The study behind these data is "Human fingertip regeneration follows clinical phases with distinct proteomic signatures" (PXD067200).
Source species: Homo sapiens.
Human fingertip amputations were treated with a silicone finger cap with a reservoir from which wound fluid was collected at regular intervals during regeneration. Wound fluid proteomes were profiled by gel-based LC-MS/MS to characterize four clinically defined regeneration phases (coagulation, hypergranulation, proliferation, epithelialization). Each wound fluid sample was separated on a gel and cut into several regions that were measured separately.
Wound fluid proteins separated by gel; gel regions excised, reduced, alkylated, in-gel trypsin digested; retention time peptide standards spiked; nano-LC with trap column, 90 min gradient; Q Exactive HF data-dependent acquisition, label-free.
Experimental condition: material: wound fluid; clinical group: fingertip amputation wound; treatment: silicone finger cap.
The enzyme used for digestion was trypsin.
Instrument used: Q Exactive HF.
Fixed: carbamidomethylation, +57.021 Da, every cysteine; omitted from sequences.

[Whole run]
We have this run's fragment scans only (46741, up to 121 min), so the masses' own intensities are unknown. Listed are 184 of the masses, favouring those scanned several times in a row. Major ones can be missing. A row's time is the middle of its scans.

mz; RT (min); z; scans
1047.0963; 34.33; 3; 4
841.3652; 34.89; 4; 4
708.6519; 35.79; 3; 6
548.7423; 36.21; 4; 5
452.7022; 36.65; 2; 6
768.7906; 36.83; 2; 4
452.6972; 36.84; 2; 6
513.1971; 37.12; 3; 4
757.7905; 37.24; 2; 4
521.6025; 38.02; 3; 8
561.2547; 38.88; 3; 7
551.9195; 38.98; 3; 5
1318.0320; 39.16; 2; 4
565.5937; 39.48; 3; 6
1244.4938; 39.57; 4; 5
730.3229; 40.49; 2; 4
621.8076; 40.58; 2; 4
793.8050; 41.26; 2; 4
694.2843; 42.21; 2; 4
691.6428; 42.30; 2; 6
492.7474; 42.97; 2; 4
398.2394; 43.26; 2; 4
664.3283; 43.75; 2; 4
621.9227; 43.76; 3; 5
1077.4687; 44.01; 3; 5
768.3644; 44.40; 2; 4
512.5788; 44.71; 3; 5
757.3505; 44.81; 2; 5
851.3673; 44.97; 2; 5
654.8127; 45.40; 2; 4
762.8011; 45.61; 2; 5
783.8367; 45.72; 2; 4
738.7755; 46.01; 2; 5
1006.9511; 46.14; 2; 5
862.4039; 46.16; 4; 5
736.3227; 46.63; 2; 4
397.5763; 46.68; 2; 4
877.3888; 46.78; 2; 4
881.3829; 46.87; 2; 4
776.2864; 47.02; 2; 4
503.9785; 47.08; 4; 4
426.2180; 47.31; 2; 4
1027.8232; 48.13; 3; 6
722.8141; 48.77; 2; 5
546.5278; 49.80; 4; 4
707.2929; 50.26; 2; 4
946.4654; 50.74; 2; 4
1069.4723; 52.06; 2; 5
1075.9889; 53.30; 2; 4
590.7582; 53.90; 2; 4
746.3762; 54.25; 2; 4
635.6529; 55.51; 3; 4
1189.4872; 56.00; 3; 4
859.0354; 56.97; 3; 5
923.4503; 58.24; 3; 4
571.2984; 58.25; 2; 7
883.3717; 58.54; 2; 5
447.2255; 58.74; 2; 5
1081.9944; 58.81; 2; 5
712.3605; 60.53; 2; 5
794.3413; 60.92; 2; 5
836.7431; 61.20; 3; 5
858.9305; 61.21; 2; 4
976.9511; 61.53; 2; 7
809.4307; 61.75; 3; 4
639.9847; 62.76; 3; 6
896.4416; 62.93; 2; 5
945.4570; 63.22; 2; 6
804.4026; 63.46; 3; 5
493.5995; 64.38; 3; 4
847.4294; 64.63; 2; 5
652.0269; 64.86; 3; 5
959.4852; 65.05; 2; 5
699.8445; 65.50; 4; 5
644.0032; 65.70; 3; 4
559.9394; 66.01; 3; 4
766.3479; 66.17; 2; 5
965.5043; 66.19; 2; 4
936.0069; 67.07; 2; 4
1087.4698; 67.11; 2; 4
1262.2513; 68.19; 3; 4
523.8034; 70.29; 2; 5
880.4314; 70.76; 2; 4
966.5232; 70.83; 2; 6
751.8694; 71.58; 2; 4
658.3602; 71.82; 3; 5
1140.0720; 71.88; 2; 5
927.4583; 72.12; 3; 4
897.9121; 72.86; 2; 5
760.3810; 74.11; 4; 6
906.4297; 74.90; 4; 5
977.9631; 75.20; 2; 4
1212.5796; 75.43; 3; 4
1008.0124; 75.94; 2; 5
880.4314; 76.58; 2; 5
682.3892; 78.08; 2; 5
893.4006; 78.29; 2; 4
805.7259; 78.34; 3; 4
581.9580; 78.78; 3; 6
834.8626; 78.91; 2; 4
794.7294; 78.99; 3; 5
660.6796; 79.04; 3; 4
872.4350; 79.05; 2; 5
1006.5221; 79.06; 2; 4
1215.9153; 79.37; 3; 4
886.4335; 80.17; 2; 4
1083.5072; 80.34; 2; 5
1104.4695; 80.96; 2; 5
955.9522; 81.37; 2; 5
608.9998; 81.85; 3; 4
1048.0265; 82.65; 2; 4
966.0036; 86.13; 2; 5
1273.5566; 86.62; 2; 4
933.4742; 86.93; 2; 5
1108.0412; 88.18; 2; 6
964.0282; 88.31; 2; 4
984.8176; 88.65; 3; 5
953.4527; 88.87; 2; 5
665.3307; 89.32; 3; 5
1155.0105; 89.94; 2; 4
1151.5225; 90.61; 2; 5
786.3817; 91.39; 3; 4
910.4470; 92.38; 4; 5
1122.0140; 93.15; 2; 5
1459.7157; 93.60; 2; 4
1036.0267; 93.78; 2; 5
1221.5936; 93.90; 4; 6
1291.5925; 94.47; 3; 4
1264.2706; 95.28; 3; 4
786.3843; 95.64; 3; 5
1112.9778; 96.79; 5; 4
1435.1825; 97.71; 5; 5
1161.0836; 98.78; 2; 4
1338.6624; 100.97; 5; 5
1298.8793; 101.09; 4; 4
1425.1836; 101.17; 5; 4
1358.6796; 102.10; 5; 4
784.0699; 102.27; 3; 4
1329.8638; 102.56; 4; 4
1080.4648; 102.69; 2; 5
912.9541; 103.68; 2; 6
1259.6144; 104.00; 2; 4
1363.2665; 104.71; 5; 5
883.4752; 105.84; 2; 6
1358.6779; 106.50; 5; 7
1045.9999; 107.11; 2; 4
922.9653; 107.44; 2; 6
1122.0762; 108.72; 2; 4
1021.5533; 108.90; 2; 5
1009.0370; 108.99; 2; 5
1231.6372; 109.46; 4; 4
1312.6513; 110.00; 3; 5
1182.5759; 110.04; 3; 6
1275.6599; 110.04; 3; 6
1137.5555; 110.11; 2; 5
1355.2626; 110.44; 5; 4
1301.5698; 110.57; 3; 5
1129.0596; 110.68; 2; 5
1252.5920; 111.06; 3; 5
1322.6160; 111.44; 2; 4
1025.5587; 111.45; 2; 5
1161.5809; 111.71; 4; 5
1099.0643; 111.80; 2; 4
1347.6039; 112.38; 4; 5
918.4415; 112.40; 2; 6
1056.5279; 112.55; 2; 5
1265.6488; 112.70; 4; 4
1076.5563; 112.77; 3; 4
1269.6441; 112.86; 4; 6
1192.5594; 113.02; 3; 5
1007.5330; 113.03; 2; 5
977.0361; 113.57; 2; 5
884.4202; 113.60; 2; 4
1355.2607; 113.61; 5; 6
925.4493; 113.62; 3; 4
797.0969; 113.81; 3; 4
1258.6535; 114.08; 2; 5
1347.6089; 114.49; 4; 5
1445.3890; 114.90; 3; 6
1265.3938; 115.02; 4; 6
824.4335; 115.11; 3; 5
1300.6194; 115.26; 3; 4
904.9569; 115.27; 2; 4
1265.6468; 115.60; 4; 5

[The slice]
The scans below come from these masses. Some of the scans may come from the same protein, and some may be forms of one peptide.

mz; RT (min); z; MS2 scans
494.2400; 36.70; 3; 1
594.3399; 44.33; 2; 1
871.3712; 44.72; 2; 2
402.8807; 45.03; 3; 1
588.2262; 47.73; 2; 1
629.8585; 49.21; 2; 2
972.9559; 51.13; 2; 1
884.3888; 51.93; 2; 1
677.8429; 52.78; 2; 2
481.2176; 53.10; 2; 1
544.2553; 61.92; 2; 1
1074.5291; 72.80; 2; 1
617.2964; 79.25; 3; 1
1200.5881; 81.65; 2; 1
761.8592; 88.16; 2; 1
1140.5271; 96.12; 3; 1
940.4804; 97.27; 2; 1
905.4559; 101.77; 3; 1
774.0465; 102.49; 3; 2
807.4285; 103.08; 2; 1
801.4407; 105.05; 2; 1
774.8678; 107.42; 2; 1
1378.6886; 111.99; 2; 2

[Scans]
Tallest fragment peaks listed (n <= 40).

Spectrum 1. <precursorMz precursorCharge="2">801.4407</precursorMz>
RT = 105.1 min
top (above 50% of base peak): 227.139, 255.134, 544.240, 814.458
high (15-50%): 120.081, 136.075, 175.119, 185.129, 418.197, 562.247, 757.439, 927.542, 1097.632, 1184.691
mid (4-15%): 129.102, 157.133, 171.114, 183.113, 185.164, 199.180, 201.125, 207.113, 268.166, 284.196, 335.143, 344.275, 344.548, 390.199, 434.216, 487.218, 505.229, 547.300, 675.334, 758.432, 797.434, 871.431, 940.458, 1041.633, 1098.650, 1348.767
Labelled peaks: 175.119 is y1 +R, 434.216 is y3 +VC, 547.300 is y4 +I, 757.439 is y6 +PL, 814.458 is y7 +G, 927.542 is y8 +I, 1184.691 is y11 +SGL, 255.134 is b2 +[Delta:H(2)C(2)]-DL, 418.197 is b3 +Y, 505.229 is b4 +S, 562.247 is b5 +G, 675.334 is b6 +L, 797.434 is y7-NH3, 487.218 is b4-H2O, 544.240 is b5-H2O, 227.139 is a2, 390.199 is a3, 171.114 is int GL, 268.166 is int IGP, 284.196 is int GLI, 136.075 is immonium Y
Candidate: [Delta:H(2)C(2)]-DLYSGLIGPLIVCR
Confidence: 90%
From: Ceruloplasmin (CP, P00450)

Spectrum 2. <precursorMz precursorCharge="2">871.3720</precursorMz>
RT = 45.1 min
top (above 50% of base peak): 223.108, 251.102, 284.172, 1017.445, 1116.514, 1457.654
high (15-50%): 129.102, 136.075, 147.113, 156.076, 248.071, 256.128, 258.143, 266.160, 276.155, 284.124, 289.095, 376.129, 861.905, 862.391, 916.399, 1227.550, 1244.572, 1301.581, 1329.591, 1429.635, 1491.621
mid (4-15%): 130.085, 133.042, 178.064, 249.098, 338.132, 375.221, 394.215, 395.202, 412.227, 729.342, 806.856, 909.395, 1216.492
Labelled peaks: 147.113 is y1 +K, 276.155 is y2 +E, 375.221 is y3 +V, 1017.445 is y9, 1116.514 is y10 +V, 1244.572 is y11 +Q, 1491.621 is y13 +SC, 251.102 is b2 +SY, 338.132 is b3 +S, 129.102 is y1-H2O, 130.085 is y1-NH3, 258.143 is y2-H2O, 1227.550 is y11-NH3, 223.108 is a2, 862.391 is parent-H2O²⁺, 376.129 is int SCQ, 133.042 is immonium C(cam), 136.075 is immonium Y
Candidate: SYSCQVMHEGSTVEK
Confidence: 90%
From: Immunoglobulin lambda-like polypeptide 1 (IGLL1, P15814)

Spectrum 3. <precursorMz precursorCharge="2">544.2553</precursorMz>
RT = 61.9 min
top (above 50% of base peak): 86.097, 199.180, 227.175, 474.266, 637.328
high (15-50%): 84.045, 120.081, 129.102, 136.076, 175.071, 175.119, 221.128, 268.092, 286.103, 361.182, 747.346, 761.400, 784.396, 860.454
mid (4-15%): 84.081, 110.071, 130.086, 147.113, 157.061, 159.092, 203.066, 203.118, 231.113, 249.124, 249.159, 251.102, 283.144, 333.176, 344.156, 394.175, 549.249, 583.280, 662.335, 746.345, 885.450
Labelled peaks: 175.119 is y1 +R, 361.182 is y3 +GE, 474.266 is y4 +L, 637.328 is y5 +Y, 784.396 is y6 +F, 885.450 is y7 +T, 203.066 is b2 +DS, 344.156 is y3-NH3, 286.103 is b3-H2O, 175.071 is a2, 221.128 is int TF-CO, 231.113 is int TF-H2O, 249.124 is int TF, 84.045 is immonium E-H2O, 86.097 is immonium L/I, 120.081 is immonium F, 136.076 is immonium Y
Candidate: DSTFYLGER
Confidence: 99%
From: Ceruloplasmin (CP, P00450)

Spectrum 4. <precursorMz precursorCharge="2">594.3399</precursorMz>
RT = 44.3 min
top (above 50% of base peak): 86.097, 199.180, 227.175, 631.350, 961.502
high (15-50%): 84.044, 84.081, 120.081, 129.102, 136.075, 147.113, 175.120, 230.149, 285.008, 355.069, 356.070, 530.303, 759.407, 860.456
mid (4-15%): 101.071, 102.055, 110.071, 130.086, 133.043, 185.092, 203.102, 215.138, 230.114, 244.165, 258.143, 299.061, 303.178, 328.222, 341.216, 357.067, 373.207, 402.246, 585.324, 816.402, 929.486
Labelled peaks: 175.120 is y1 +R, 303.178 is y2 +Q, 402.246 is y3 +V, 530.303 is y4 +Q, 631.350 is y5 +T, 759.407 is y6 +Q, 860.456 is y7 +T, 961.502 is y8 +T, 227.175 is b2 +LL, 328.222 is b3 +T, 199.180 is a2, 185.092 is int TT-H2O, 203.102 is int TT, 215.138 is int LT, 230.114 is int TQ, 84.044 is immonium Q-NH3, 86.097 is immonium L/I, 101.071 is immonium Q
Candidate: LLTTQTQVQR
Confidence: 99%
From: Cysteine-rich secretory protein 3 (CRISP3, P54108)

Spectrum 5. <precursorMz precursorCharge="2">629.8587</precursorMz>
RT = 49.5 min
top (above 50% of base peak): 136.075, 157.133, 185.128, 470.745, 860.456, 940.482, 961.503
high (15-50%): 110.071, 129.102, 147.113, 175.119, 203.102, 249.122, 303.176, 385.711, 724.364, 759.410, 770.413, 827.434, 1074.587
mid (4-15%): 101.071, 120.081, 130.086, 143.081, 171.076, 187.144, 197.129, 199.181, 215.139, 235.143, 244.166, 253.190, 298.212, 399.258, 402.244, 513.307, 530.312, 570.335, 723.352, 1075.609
Relative to scan 4, the neutral mass is about 71.04 Da heavier. The peaks in common include that scan's y1, y2, y3, y6, y7 and y8. Shifted by that mass: scan 4's b2 to 298.212 (b3 here), b3 to 399.258 (b4 here).
Labelled peaks: 175.119 is y1 +R, 303.176 is y2 +Q, 402.244 is y3 +V, 759.410 is y6 +QTQ, 860.456 is y7 +T, 961.503 is y8 +T, 1074.587 is y9 +L, 185.128 is b2 +AL, 298.212 is b3 +L, 399.258 is b4 +T, 157.133 is a2, 187.144 is int LT-CO, 197.129 is int LT-H2O, 203.102 is int TT, 215.139 is int LT, 101.071 is immonium Q
Candidate: ALLTTQTQVQR
Confidence: 99%
From: Cysteine-rich secretory protein 3 (CRISP3, P54108)

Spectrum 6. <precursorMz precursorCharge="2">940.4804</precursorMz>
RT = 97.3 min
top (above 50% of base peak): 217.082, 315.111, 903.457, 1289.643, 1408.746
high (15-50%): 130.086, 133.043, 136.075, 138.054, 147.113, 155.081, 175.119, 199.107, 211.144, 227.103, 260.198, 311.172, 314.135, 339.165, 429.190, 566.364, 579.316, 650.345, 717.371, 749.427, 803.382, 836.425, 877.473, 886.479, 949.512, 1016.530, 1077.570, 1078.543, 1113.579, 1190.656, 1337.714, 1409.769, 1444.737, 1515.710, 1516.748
Labelled peaks: 147.113 is y1 +K, 579.316 is y5, 650.345 is y6 +A, 836.425 is y7 +W, 949.512 is y8 +L, 1077.570 is y9 +Q, 1190.656 is y10 +I, 1337.714 is y11 +F, 1408.746 is y12 +A, 155.081 is b2 +GP, 315.111 is b3 +C, 803.382 is b7, 130.086 is y1-NH3, 903.457 is y15-NH3²⁺, 133.043 is immonium C(cam)
Candidate: GPCR[Deamidated]AFIQLWAFDAVK
Confidence: 99%
From: Protein AMBP (AMBP, P02760)

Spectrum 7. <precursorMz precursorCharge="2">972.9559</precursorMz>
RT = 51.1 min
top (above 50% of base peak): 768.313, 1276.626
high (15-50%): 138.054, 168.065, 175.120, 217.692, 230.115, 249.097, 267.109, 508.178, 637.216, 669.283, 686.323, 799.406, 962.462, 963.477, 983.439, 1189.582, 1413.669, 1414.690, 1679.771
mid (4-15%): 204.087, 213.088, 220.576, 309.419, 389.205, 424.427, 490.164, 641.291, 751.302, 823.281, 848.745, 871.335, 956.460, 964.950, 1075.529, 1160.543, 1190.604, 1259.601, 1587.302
Labelled peaks: 175.120 is y1 +R, 686.323 is y6, 799.406 is y7 +L, 962.462 is y8 +Y, 1189.582 is y10 +NI, 1276.626 is y11 +S, 1413.669 is y12 +H, 669.283 is b6, 983.439 is b9 +SNI, 1259.601 is b11 +YL, 641.291 is a6
Candidate: SVDTEHSNIYLQNGPDR
Confidence: 90%
From: Ceruloplasmin (CP, P00450)

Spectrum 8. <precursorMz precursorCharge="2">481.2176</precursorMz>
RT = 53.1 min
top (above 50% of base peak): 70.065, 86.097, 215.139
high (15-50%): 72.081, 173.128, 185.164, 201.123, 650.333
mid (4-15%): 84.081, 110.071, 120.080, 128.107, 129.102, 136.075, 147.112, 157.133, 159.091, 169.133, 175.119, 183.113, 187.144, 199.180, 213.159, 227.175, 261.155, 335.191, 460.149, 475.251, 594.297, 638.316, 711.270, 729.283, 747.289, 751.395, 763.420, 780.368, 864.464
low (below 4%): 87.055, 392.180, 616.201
Labelled peaks: no ion series assigned
Candidate: no confident match

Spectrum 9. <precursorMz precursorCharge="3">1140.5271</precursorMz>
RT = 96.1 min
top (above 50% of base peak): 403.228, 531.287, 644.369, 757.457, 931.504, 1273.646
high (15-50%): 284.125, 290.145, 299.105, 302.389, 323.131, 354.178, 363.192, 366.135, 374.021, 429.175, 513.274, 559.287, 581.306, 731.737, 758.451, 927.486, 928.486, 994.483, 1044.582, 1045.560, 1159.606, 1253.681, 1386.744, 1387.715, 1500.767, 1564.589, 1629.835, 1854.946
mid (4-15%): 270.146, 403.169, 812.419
Labelled peaks: 1273.646 is y11, 1386.744 is y12 +L, 1500.767 is y13 +N, 1629.835 is y14 +E, 927.486 is y8-NH3, 928.486 is y8-NH3 13C
Candidate: SN[Deamidated]PEESLRAEQSPSM[Oxidation]EENLSIEDLELLEGR via the M+1 peak
Confidence: 40%
Other possibilities: SNPEESLRAEQ[Deamidated]SPSM[Oxidation]EENLSIEDLELLEGR via the M+1 peak [10%]; SNPEESLRAEQSPSM[Oxidation]EENLSIEDLELLEGR via the M+2 peak [5%]; other [45%]
Either deamidation, or the instrument picked a heavier isotope.
From: Syncoilin (SYNC, Q9H7C4), if the peptide is right

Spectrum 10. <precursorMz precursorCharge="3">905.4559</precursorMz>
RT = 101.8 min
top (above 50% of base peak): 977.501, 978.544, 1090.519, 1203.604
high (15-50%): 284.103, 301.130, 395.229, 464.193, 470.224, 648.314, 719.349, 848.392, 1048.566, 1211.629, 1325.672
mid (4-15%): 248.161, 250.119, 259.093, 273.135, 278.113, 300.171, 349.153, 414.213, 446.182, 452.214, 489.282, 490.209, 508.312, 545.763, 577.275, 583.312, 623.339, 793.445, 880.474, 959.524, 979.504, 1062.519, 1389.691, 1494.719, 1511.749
Labelled peaks: 248.161 is y2 +TK, 395.229 is y3 +F, 508.312 is y4 +I, 623.339 is y5 +D, 793.445 is y7 +GI, 880.474 is y8 +S, 1048.566 is y10 +AP, 1211.629 is y11 +Y, 1325.672 is y12 +N, 1511.749 is y13 +W, 301.130 is b2 +HY, 464.193 is b3 +Y, 577.275 is b4 +I, 648.314 is b5 +A, 719.349 is b6 +A, 848.392 is b7 +E, 1090.519 is b9 +EI, 545.763 is b9²⁺, 1203.604 is b10 +I, 1389.691 is b11 +W, 959.524 is y9-H2O, 1494.719 is y13-NH3, 446.182 is b3-H2O, 273.135 is a2, 1062.519 is a9, 250.119 is int NY-CO, 259.093 is int EE, 278.113 is int NY, 300.171 is int IW, 349.153 is int NYA, 414.213 is int IWN, 470.224 is int PSGID, 583.312 is int PSGIDI
Candidate: HYYIAAEEIIWNYAPSGIDIFTK
Confidence: 99%
From: Ceruloplasmin (CP, P00450)

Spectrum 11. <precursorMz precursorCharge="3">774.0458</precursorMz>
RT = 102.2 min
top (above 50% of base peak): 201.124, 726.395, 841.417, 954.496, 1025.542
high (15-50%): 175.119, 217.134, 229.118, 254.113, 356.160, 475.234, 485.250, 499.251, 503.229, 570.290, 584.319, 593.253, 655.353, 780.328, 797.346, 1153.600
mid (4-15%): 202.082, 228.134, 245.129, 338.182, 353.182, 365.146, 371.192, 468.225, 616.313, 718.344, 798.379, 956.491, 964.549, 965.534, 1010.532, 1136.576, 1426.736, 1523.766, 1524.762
Labelled peaks: 175.119 is y1 +R, 338.182 is y2 +Y, 485.250 is y3 +F, 584.319 is y4 +V, 655.353 is y5 +A, 726.395 is y6 +A, 841.417 is y7 +D, 954.496 is y8 +I, 1025.542 is y9 +A, 1153.600 is y10 +Q, 1426.736 is y13 +SSV, 1523.766 is y14 +P, 229.118 is b2 +DI, 593.253 is b5 +SNY, 797.346 is b7 +GF, 468.225 is y3-NH3, 1136.576 is y10-NH3, 780.328 is b7-NH3, 201.124 is a2, 202.082 is int SN, 217.134 is int FP-CO, 228.134 is int VQ, 245.129 is int FP, 365.146 is int SNY, 371.192 is int PSSV, 499.251 is int PSSVQ, 570.290 is int PSSVQA, 1524.762 is y14 13C
Candidate: DISNYGFPSSVQAIDAAVFYR
Confidence: 99%
From: Neutrophil collagenase (MMP8, P22894)

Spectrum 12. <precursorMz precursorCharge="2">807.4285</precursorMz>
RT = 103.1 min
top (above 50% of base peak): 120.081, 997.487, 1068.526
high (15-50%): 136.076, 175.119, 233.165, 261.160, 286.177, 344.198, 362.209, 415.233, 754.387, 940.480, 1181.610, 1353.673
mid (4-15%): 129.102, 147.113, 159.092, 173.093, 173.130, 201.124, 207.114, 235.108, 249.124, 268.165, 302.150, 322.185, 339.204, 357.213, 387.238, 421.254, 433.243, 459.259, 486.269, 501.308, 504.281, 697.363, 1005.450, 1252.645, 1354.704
Labelled peaks: 175.119 is y1 +R, 322.185 is y2 +F, 421.254 is y3 +V, 697.363 is y5 +FE, 754.387 is y6 +G, 997.487 is y8 +GW, 1068.526 is y9 +A, 1181.610 is y10 +L, 1252.645 is y11 +A, 261.160 is b2 +LF, 362.209 is b3 +T, 433.243 is b4 +A, 344.198 is b3-H2O, 415.233 is b4-H2O, 233.165 is a2, 173.093 is int TA, 249.124 is int FT, 268.165 is int TAL-H2O, 286.177 is int TAL, 357.213 is int TALA, 120.081 is immonium F, 159.092 is immonium W
Candidate: LFTALAGWGFEVFR
Confidence: 99%
From: Aquaporin-9 (AQP9, O43315)

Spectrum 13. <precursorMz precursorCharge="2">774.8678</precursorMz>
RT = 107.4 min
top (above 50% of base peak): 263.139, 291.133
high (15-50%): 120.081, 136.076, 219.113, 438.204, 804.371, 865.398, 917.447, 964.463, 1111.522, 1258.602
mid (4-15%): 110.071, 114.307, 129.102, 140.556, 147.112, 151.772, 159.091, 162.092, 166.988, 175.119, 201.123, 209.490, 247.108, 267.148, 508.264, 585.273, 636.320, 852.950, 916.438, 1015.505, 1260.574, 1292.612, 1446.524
Labelled peaks: 175.119 is y1 +R, 508.264 is y3 +FW, 636.320 is y4 +Q, 865.398 is y6 +ND, 964.463 is y7 +V, 1111.522 is y8 +F, 1258.602 is y9 +F, 291.133 is b2 +[Delta:H(2)C(2)]-TY, 438.204 is b3 +F, 585.273 is b4 +F, 263.139 is a2, 120.081 is immonium F, 136.076 is immonium Y, 159.091 is immonium W
Candidate: [Delta:H(2)C(2)]-TYFFVNDQFWR
Confidence: 70%
Other possibilities: other [30%]
From: Neutrophil collagenase (MMP8, P22894), if the peptide is right

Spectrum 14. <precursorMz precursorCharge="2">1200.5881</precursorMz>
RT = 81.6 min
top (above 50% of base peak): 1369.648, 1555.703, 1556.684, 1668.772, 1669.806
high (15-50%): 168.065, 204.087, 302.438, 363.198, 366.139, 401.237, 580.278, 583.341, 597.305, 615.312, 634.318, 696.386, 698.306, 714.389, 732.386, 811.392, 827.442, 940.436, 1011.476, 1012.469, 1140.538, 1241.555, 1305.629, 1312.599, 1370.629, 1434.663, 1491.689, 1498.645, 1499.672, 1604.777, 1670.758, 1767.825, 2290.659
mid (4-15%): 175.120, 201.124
Labelled peaks: 175.120 is y1 +R, 363.198 is y3 +ST, 698.306 is y6 +SM[Oxidation]T, 811.392 is y7 +I, 940.436 is y8 +E, 1011.476 is y9 +A, 1140.538 is y10 +E, 1241.555 is y11 +T, 1312.599 is y12 +A, 1369.648 is y13 +G, 1498.645 is y14 +E, 1555.703 is y15 +G, 1668.772 is y16 +L, 1767.825 is y17 +V, 732.386 is b7, 1305.629 is y13-CH4SO, 1434.663 is y14-CH4SO, 1491.689 is y15-CH4SO, 1604.777 is y16-CH4SO, 615.312 is b6-H2O, 714.389 is b7-H2O, 201.124 is int TV, 401.237 is int VSTL
Candidate: MTVSTLVLGEGATEAEISM[Oxidation]TSTR
Confidence: 99%
From: Protein AMBP (AMBP, P02760)

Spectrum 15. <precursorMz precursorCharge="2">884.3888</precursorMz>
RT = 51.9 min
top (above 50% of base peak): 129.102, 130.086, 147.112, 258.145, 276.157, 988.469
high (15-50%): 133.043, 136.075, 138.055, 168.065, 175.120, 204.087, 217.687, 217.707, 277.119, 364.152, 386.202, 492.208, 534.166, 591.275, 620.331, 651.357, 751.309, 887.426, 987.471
Labelled peaks: 147.112 is y1 +K, 276.157 is y2 +E, 620.331 is y6, 277.119 is b2 +[Delta:H(2)C(2)]-SY, 364.152 is b3 +S, 751.309 is b6 +CQV, 129.102 is y1-H2O, 130.086 is y1-NH3, 258.145 is y2-H2O, 133.043 is immonium C(cam), 136.075 is immonium Y
Candidate: [Delta:H(2)C(2)]-SYSCQVMHEGSTVEK
Confidence: 40%
Other possibilities: other [60%]
From: Immunoglobulin lambda-like polypeptide 1 (IGLL1, P15814), if the peptide is right

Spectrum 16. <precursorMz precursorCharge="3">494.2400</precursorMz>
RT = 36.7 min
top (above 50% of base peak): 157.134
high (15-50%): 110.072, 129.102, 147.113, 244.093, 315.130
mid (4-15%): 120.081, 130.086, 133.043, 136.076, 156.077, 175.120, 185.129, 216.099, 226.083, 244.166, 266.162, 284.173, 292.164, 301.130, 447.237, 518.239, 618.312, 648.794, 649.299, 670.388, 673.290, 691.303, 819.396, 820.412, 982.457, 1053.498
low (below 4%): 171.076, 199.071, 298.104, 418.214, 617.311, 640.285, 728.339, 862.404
Labelled peaks: 147.113 is y1 +K, 284.173 is y2 +H, 447.237 is y3 +Y, 691.303 is y5 +ED, 819.396 is y6 +K, 982.457 is y7 +Y, 1053.498 is y8 +A, 648.794 is y10²⁺ +NE, 185.129 is b2 +AI, 129.102 is y1-H2O, 130.086 is y1-NH3, 266.162 is y2-H2O, 673.290 is y5-H2O, 518.239 is y8-H2O²⁺, 640.285 is y10-NH3²⁺, 157.134 is a2, 216.099 is int NE-CO, 226.083 is int NE-H2O, 244.093 is int NE, 292.164 is int YK, 301.130 is int YH, 315.130 is int NEA, 110.072 is immonium H, 136.076 is immonium Y, 649.299 is y10²⁺ 13C
Candidate: AINEAYKEDYHK
Confidence: 99%
From: Annexin A6 (ANXA6, P08133)

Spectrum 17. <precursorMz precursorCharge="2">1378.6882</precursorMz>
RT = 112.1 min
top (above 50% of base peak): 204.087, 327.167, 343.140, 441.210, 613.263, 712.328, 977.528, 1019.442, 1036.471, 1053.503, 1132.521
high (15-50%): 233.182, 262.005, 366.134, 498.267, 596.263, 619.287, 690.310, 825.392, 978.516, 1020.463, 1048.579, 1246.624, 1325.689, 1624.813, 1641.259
Labelled peaks: 977.528 is y9, 1048.579 is y10 +A, 1325.689 is y12 +NY, 1624.813 is y14 +IW, 343.140 is b2 +[Acetyl]-HY, 619.287 is b4 +YI, 1019.442 is b8, 1132.521 is b9 +I
Candidate: [Acetyl]-HYYIAAEEIIWNYAPSGIDIFTK
Confidence: 30%
Other possibilities: other [70%]
From: Ceruloplasmin (CP, P00450), if the peptide is right

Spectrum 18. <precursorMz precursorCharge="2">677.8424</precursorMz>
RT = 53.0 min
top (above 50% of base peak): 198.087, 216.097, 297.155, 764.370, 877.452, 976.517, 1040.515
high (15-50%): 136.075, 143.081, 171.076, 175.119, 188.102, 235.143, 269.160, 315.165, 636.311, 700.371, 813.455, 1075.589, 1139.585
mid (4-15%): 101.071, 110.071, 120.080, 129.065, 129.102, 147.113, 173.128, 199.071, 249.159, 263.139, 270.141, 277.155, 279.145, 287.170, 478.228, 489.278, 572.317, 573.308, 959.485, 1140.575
Labelled peaks: 175.119 is y1 +R, 489.278 is y4 +NSL, 636.311 is y5 +M[Oxidation], 764.370 is y6 +Q, 877.452 is y7 +L, 1040.515 is y8 +Y, 1139.585 is y9 +V, 216.097 is b2 +NT, 315.165 is b3 +V, 478.228 is b4 +Y, 572.317 is y5-CH4SO, 700.371 is y6-CH4SO, 813.455 is y7-CH4SO, 976.517 is y8-CH4SO, 1075.589 is y9-CH4SO, 198.087 is b2-H2O, 199.071 is b2-NH3, 297.155 is b3-H2O, 188.102 is a2, 287.170 is a3, 235.143 is int VY-CO, 249.159 is int YL-CO, 263.139 is int VY, 277.155 is int YL, 101.071 is immonium Q, 136.075 is immonium Y
Candidate: NTVYLQM[Oxidation]NSLR
Confidence: 99%
From: Immunoglobulin alpha-2 heavy chain (P0DOX2)

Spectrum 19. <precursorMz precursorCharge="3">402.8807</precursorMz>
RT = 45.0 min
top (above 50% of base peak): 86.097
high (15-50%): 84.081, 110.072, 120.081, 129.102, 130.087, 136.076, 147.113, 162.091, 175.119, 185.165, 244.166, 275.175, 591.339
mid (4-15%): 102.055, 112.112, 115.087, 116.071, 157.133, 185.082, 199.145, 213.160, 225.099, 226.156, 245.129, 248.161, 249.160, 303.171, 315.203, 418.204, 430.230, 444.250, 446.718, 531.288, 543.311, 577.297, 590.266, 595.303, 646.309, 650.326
Labelled peaks: 147.113 is y1 +K, 244.166 is y2 +P, 315.203 is y3 +A, 430.230 is y4 +D, 543.311 is y5 +I, 303.171 is b2 +[Delta:H(2)C(2)]-IY, 446.718 is b7²⁺, 129.102 is y1-H2O, 130.087 is y1-NH3, 226.156 is y2-H2O, 646.309 is b5-H2O, 112.112 is a1, 275.175 is a2, 225.099 is int HS, 84.081 is immonium K-NH3, 86.097 is immonium L/I, 110.072 is immonium H, 136.076 is immonium Y
Candidate: [Delta:H(2)C(2)]-IYHSHIDAPK
Confidence: 80%
Other possibilities: other [20%]
From: Ceruloplasmin (CP, P00450), if the peptide is right

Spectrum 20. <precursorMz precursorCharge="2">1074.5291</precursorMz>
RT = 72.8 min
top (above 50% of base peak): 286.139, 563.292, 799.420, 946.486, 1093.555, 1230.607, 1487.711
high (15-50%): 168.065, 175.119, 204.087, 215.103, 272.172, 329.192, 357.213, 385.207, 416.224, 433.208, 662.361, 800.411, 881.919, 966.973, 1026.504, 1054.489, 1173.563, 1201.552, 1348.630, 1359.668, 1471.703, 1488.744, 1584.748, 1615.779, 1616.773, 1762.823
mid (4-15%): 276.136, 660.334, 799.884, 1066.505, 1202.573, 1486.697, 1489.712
Labelled peaks: 175.119 is y1 +R, 272.172 is y2 +P, 329.192 is y3 +G, 416.224 is y4 +S, 563.292 is y5 +F, 662.361 is y6 +V, 799.420 is y7 +H, 946.486 is y8 +F, 1093.555 is y9 +F, 1230.607 is y10 +H, 1359.668 is y11 +E, 1487.711 is y12 +Q, 1615.779 is y13 +Q, 1762.823 is y14 +F, 881.919 is y14²⁺, 966.973 is y16²⁺ +AV, 215.103 is b2 +VD, 286.139 is b3 +A, 385.207 is b4 +V, 660.334 is b6 +FQ, 1054.489 is b9 +QEH, 1201.552 is b10 +F, 1348.630 is b11 +F, 1584.748 is b13 +HV, 799.884 is y13-NH3²⁺, 357.213 is a4, 1026.504 is a9, 1173.563 is a10, 276.136 is int FQ, 433.208 is int DAVF, 1616.773 is y13 13C
Candidate: VDAVFQQEHFFHVFSGPR via the M+1 peak
Confidence: 99%
From: Neutrophil collagenase (MMP8, P22894)

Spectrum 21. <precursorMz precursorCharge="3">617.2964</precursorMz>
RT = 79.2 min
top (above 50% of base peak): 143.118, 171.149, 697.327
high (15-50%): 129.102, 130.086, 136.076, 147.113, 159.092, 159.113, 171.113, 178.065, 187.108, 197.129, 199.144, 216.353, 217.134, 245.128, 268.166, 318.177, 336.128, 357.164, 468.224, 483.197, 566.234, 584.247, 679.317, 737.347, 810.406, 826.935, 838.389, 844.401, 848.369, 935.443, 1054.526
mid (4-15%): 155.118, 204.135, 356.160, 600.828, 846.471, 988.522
Labelled peaks: 147.113 is y1 +K, 737.347 is y6, 838.389 is y7 +T, 935.443 is y8 +P, 468.224 is y8²⁺, 336.128 is b3 +[Delta:H(2)C(2)]-DGH, 483.197 is b4 +F, 584.247 is b5 +T, 697.327 is b6 +L, 844.401 is b7 +F, 129.102 is y1-H2O, 130.086 is y1-NH3, 566.234 is b5-H2O, 679.317 is b6-H2O
Candidate: [Delta:H(2)C(2)]-DGHFTLFAPTNEAFEK
Confidence: 85%
Other possibilities: other [15%]
From: Periostin (POSTN, Q15063)

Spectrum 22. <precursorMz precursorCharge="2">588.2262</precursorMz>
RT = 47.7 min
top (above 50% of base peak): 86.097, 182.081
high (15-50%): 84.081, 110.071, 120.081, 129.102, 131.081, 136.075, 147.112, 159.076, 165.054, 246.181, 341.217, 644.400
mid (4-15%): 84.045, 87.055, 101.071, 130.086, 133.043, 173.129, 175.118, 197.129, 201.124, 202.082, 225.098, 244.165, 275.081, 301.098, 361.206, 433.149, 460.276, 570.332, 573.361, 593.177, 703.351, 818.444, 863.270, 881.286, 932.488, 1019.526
Labelled peaks: 182.081 is y1 +Y, 159.076 is b2 +AS, 433.149 is b4 +CN, 593.177 is b5 +C, 881.286 is b8 +SNS, 301.098 is b3-H2O, 863.270 is b8-H2O, 131.081 is a2, 173.129 is int SI-CO, 201.124 is int SI, 202.082 is int SN, 275.081 is int CN, 86.097 is immonium L/I, 87.055 is immonium N, 133.043 is immonium C(cam), 136.075 is immonium Y
Candidate: ASCNCSNSIY
Confidence: 99%
From: Cysteine-rich secretory protein 3 (CRISP3, P54108)

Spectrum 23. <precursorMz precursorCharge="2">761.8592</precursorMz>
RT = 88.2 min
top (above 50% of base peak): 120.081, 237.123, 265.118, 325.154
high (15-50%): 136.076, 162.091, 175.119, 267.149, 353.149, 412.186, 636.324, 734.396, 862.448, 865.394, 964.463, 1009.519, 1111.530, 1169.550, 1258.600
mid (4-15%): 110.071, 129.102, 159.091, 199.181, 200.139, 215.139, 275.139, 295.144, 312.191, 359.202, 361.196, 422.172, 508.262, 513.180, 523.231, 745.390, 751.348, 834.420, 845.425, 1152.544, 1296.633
Labelled peaks: 175.119 is y1 +R, 361.196 is y2 +W, 508.262 is y3 +F, 636.324 is y4 +Q, 751.348 is y5 +D, 865.394 is y6 +N, 964.463 is y7 +V, 1111.530 is y8 +F, 1258.600 is y9 +F, 265.118 is b2 +TY, 412.186 is b3 +F, 237.123 is a2, 267.149 is int FF-CO, 295.144 is int FF, 120.081 is immonium F, 136.076 is immonium Y, 159.091 is immonium W
Candidate: TYFFVNDQFWR
Confidence: 99%
From: Neutrophil collagenase (MMP8, P22894)

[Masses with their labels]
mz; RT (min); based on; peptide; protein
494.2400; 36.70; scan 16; AINEAYKEDYHK; ANXA6
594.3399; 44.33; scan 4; LLTTQTQVQR; CRISP3
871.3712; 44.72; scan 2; SYSCQVMHEGSTVEK; IGLL1
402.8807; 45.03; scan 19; [Delta:H(2)C(2)]-IYHSHIDAPK (uncertain); CP, if the peptide is right
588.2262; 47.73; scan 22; ASCNCSNSIY; CRISP3
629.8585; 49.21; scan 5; ALLTTQTQVQR; CRISP3
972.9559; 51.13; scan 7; SVDTEHSNIYLQNGPDR; CP
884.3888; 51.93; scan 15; [Delta:H(2)C(2)]-SYSCQVMHEGSTVEK (only a guess); IGLL1, if the peptide is right
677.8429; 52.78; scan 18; NTVYLQM[Oxidation]NSLR; Immunoglobulin alpha-2 heavy chain (P0DOX2)
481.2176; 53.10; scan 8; unknown; -
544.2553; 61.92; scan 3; DSTFYLGER; CP
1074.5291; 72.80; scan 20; VDAVFQQEHFFHVFSGPR via the M+1 peak; MMP8
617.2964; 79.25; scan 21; [Delta:H(2)C(2)]-DGHFTLFAPTNEAFEK; POSTN
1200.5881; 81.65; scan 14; MTVSTLVLGEGATEAEISM[Oxidation]TSTR; AMBP
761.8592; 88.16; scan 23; TYFFVNDQFWR; MMP8
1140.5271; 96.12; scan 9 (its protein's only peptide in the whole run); SN[Deamidated]PEESLRAEQSPSM[Oxidation]EENLSIEDLELLEGR via the M+1 peak (only a guess); SYNC, if the peptide is right (rests on one peptide)
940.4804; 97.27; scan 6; GPCR[Deamidated]AFIQLWAFDAVK; AMBP
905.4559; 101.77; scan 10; HYYIAAEEIIWNYAPSGIDIFTK; CP
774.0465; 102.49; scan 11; DISNYGFPSSVQAIDAAVFYR; MMP8
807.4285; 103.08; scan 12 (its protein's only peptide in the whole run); LFTALAGWGFEVFR; AQP9 (rests on one peptide)
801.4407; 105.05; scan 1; [Delta:H(2)C(2)]-DLYSGLIGPLIVCR; CP
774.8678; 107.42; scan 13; [Delta:H(2)C(2)]-TYFFVNDQFWR (uncertain); MMP8, if the peptide is right
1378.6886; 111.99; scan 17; [Acetyl]-HYYIAAEEIIWNYAPSGIDIFTK (only a guess); CP, if the peptide is right

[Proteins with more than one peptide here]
- Scans 1, 3, 7 and 10: 4 peptides of Ceruloplasmin (CP, P00450). These scans cover residues 46-62, 373-395, 724-732 and 888-901 of its 1065 residues. Scans 17 and 19 may belong here too.
- Scans 4, 5 and 22: 3 peptides of Cysteine-rich secretory protein 3 (CRISP3, P54108). These scans cover residues 30-40 and 236-245 of its 245 residues.
- Scans 6 and 14: 2 peptides of Protein AMBP (AMBP, P02760). These scans cover residues 63-85 and 294-309 of its 352 residues.
- Scans 11, 20 and 23: 3 peptides of Neutrophil collagenase (MMP8, P22894). These scans cover residues 364-384, 387-397 and 424-441 of its 467 residues. Scan 13 may belong here too.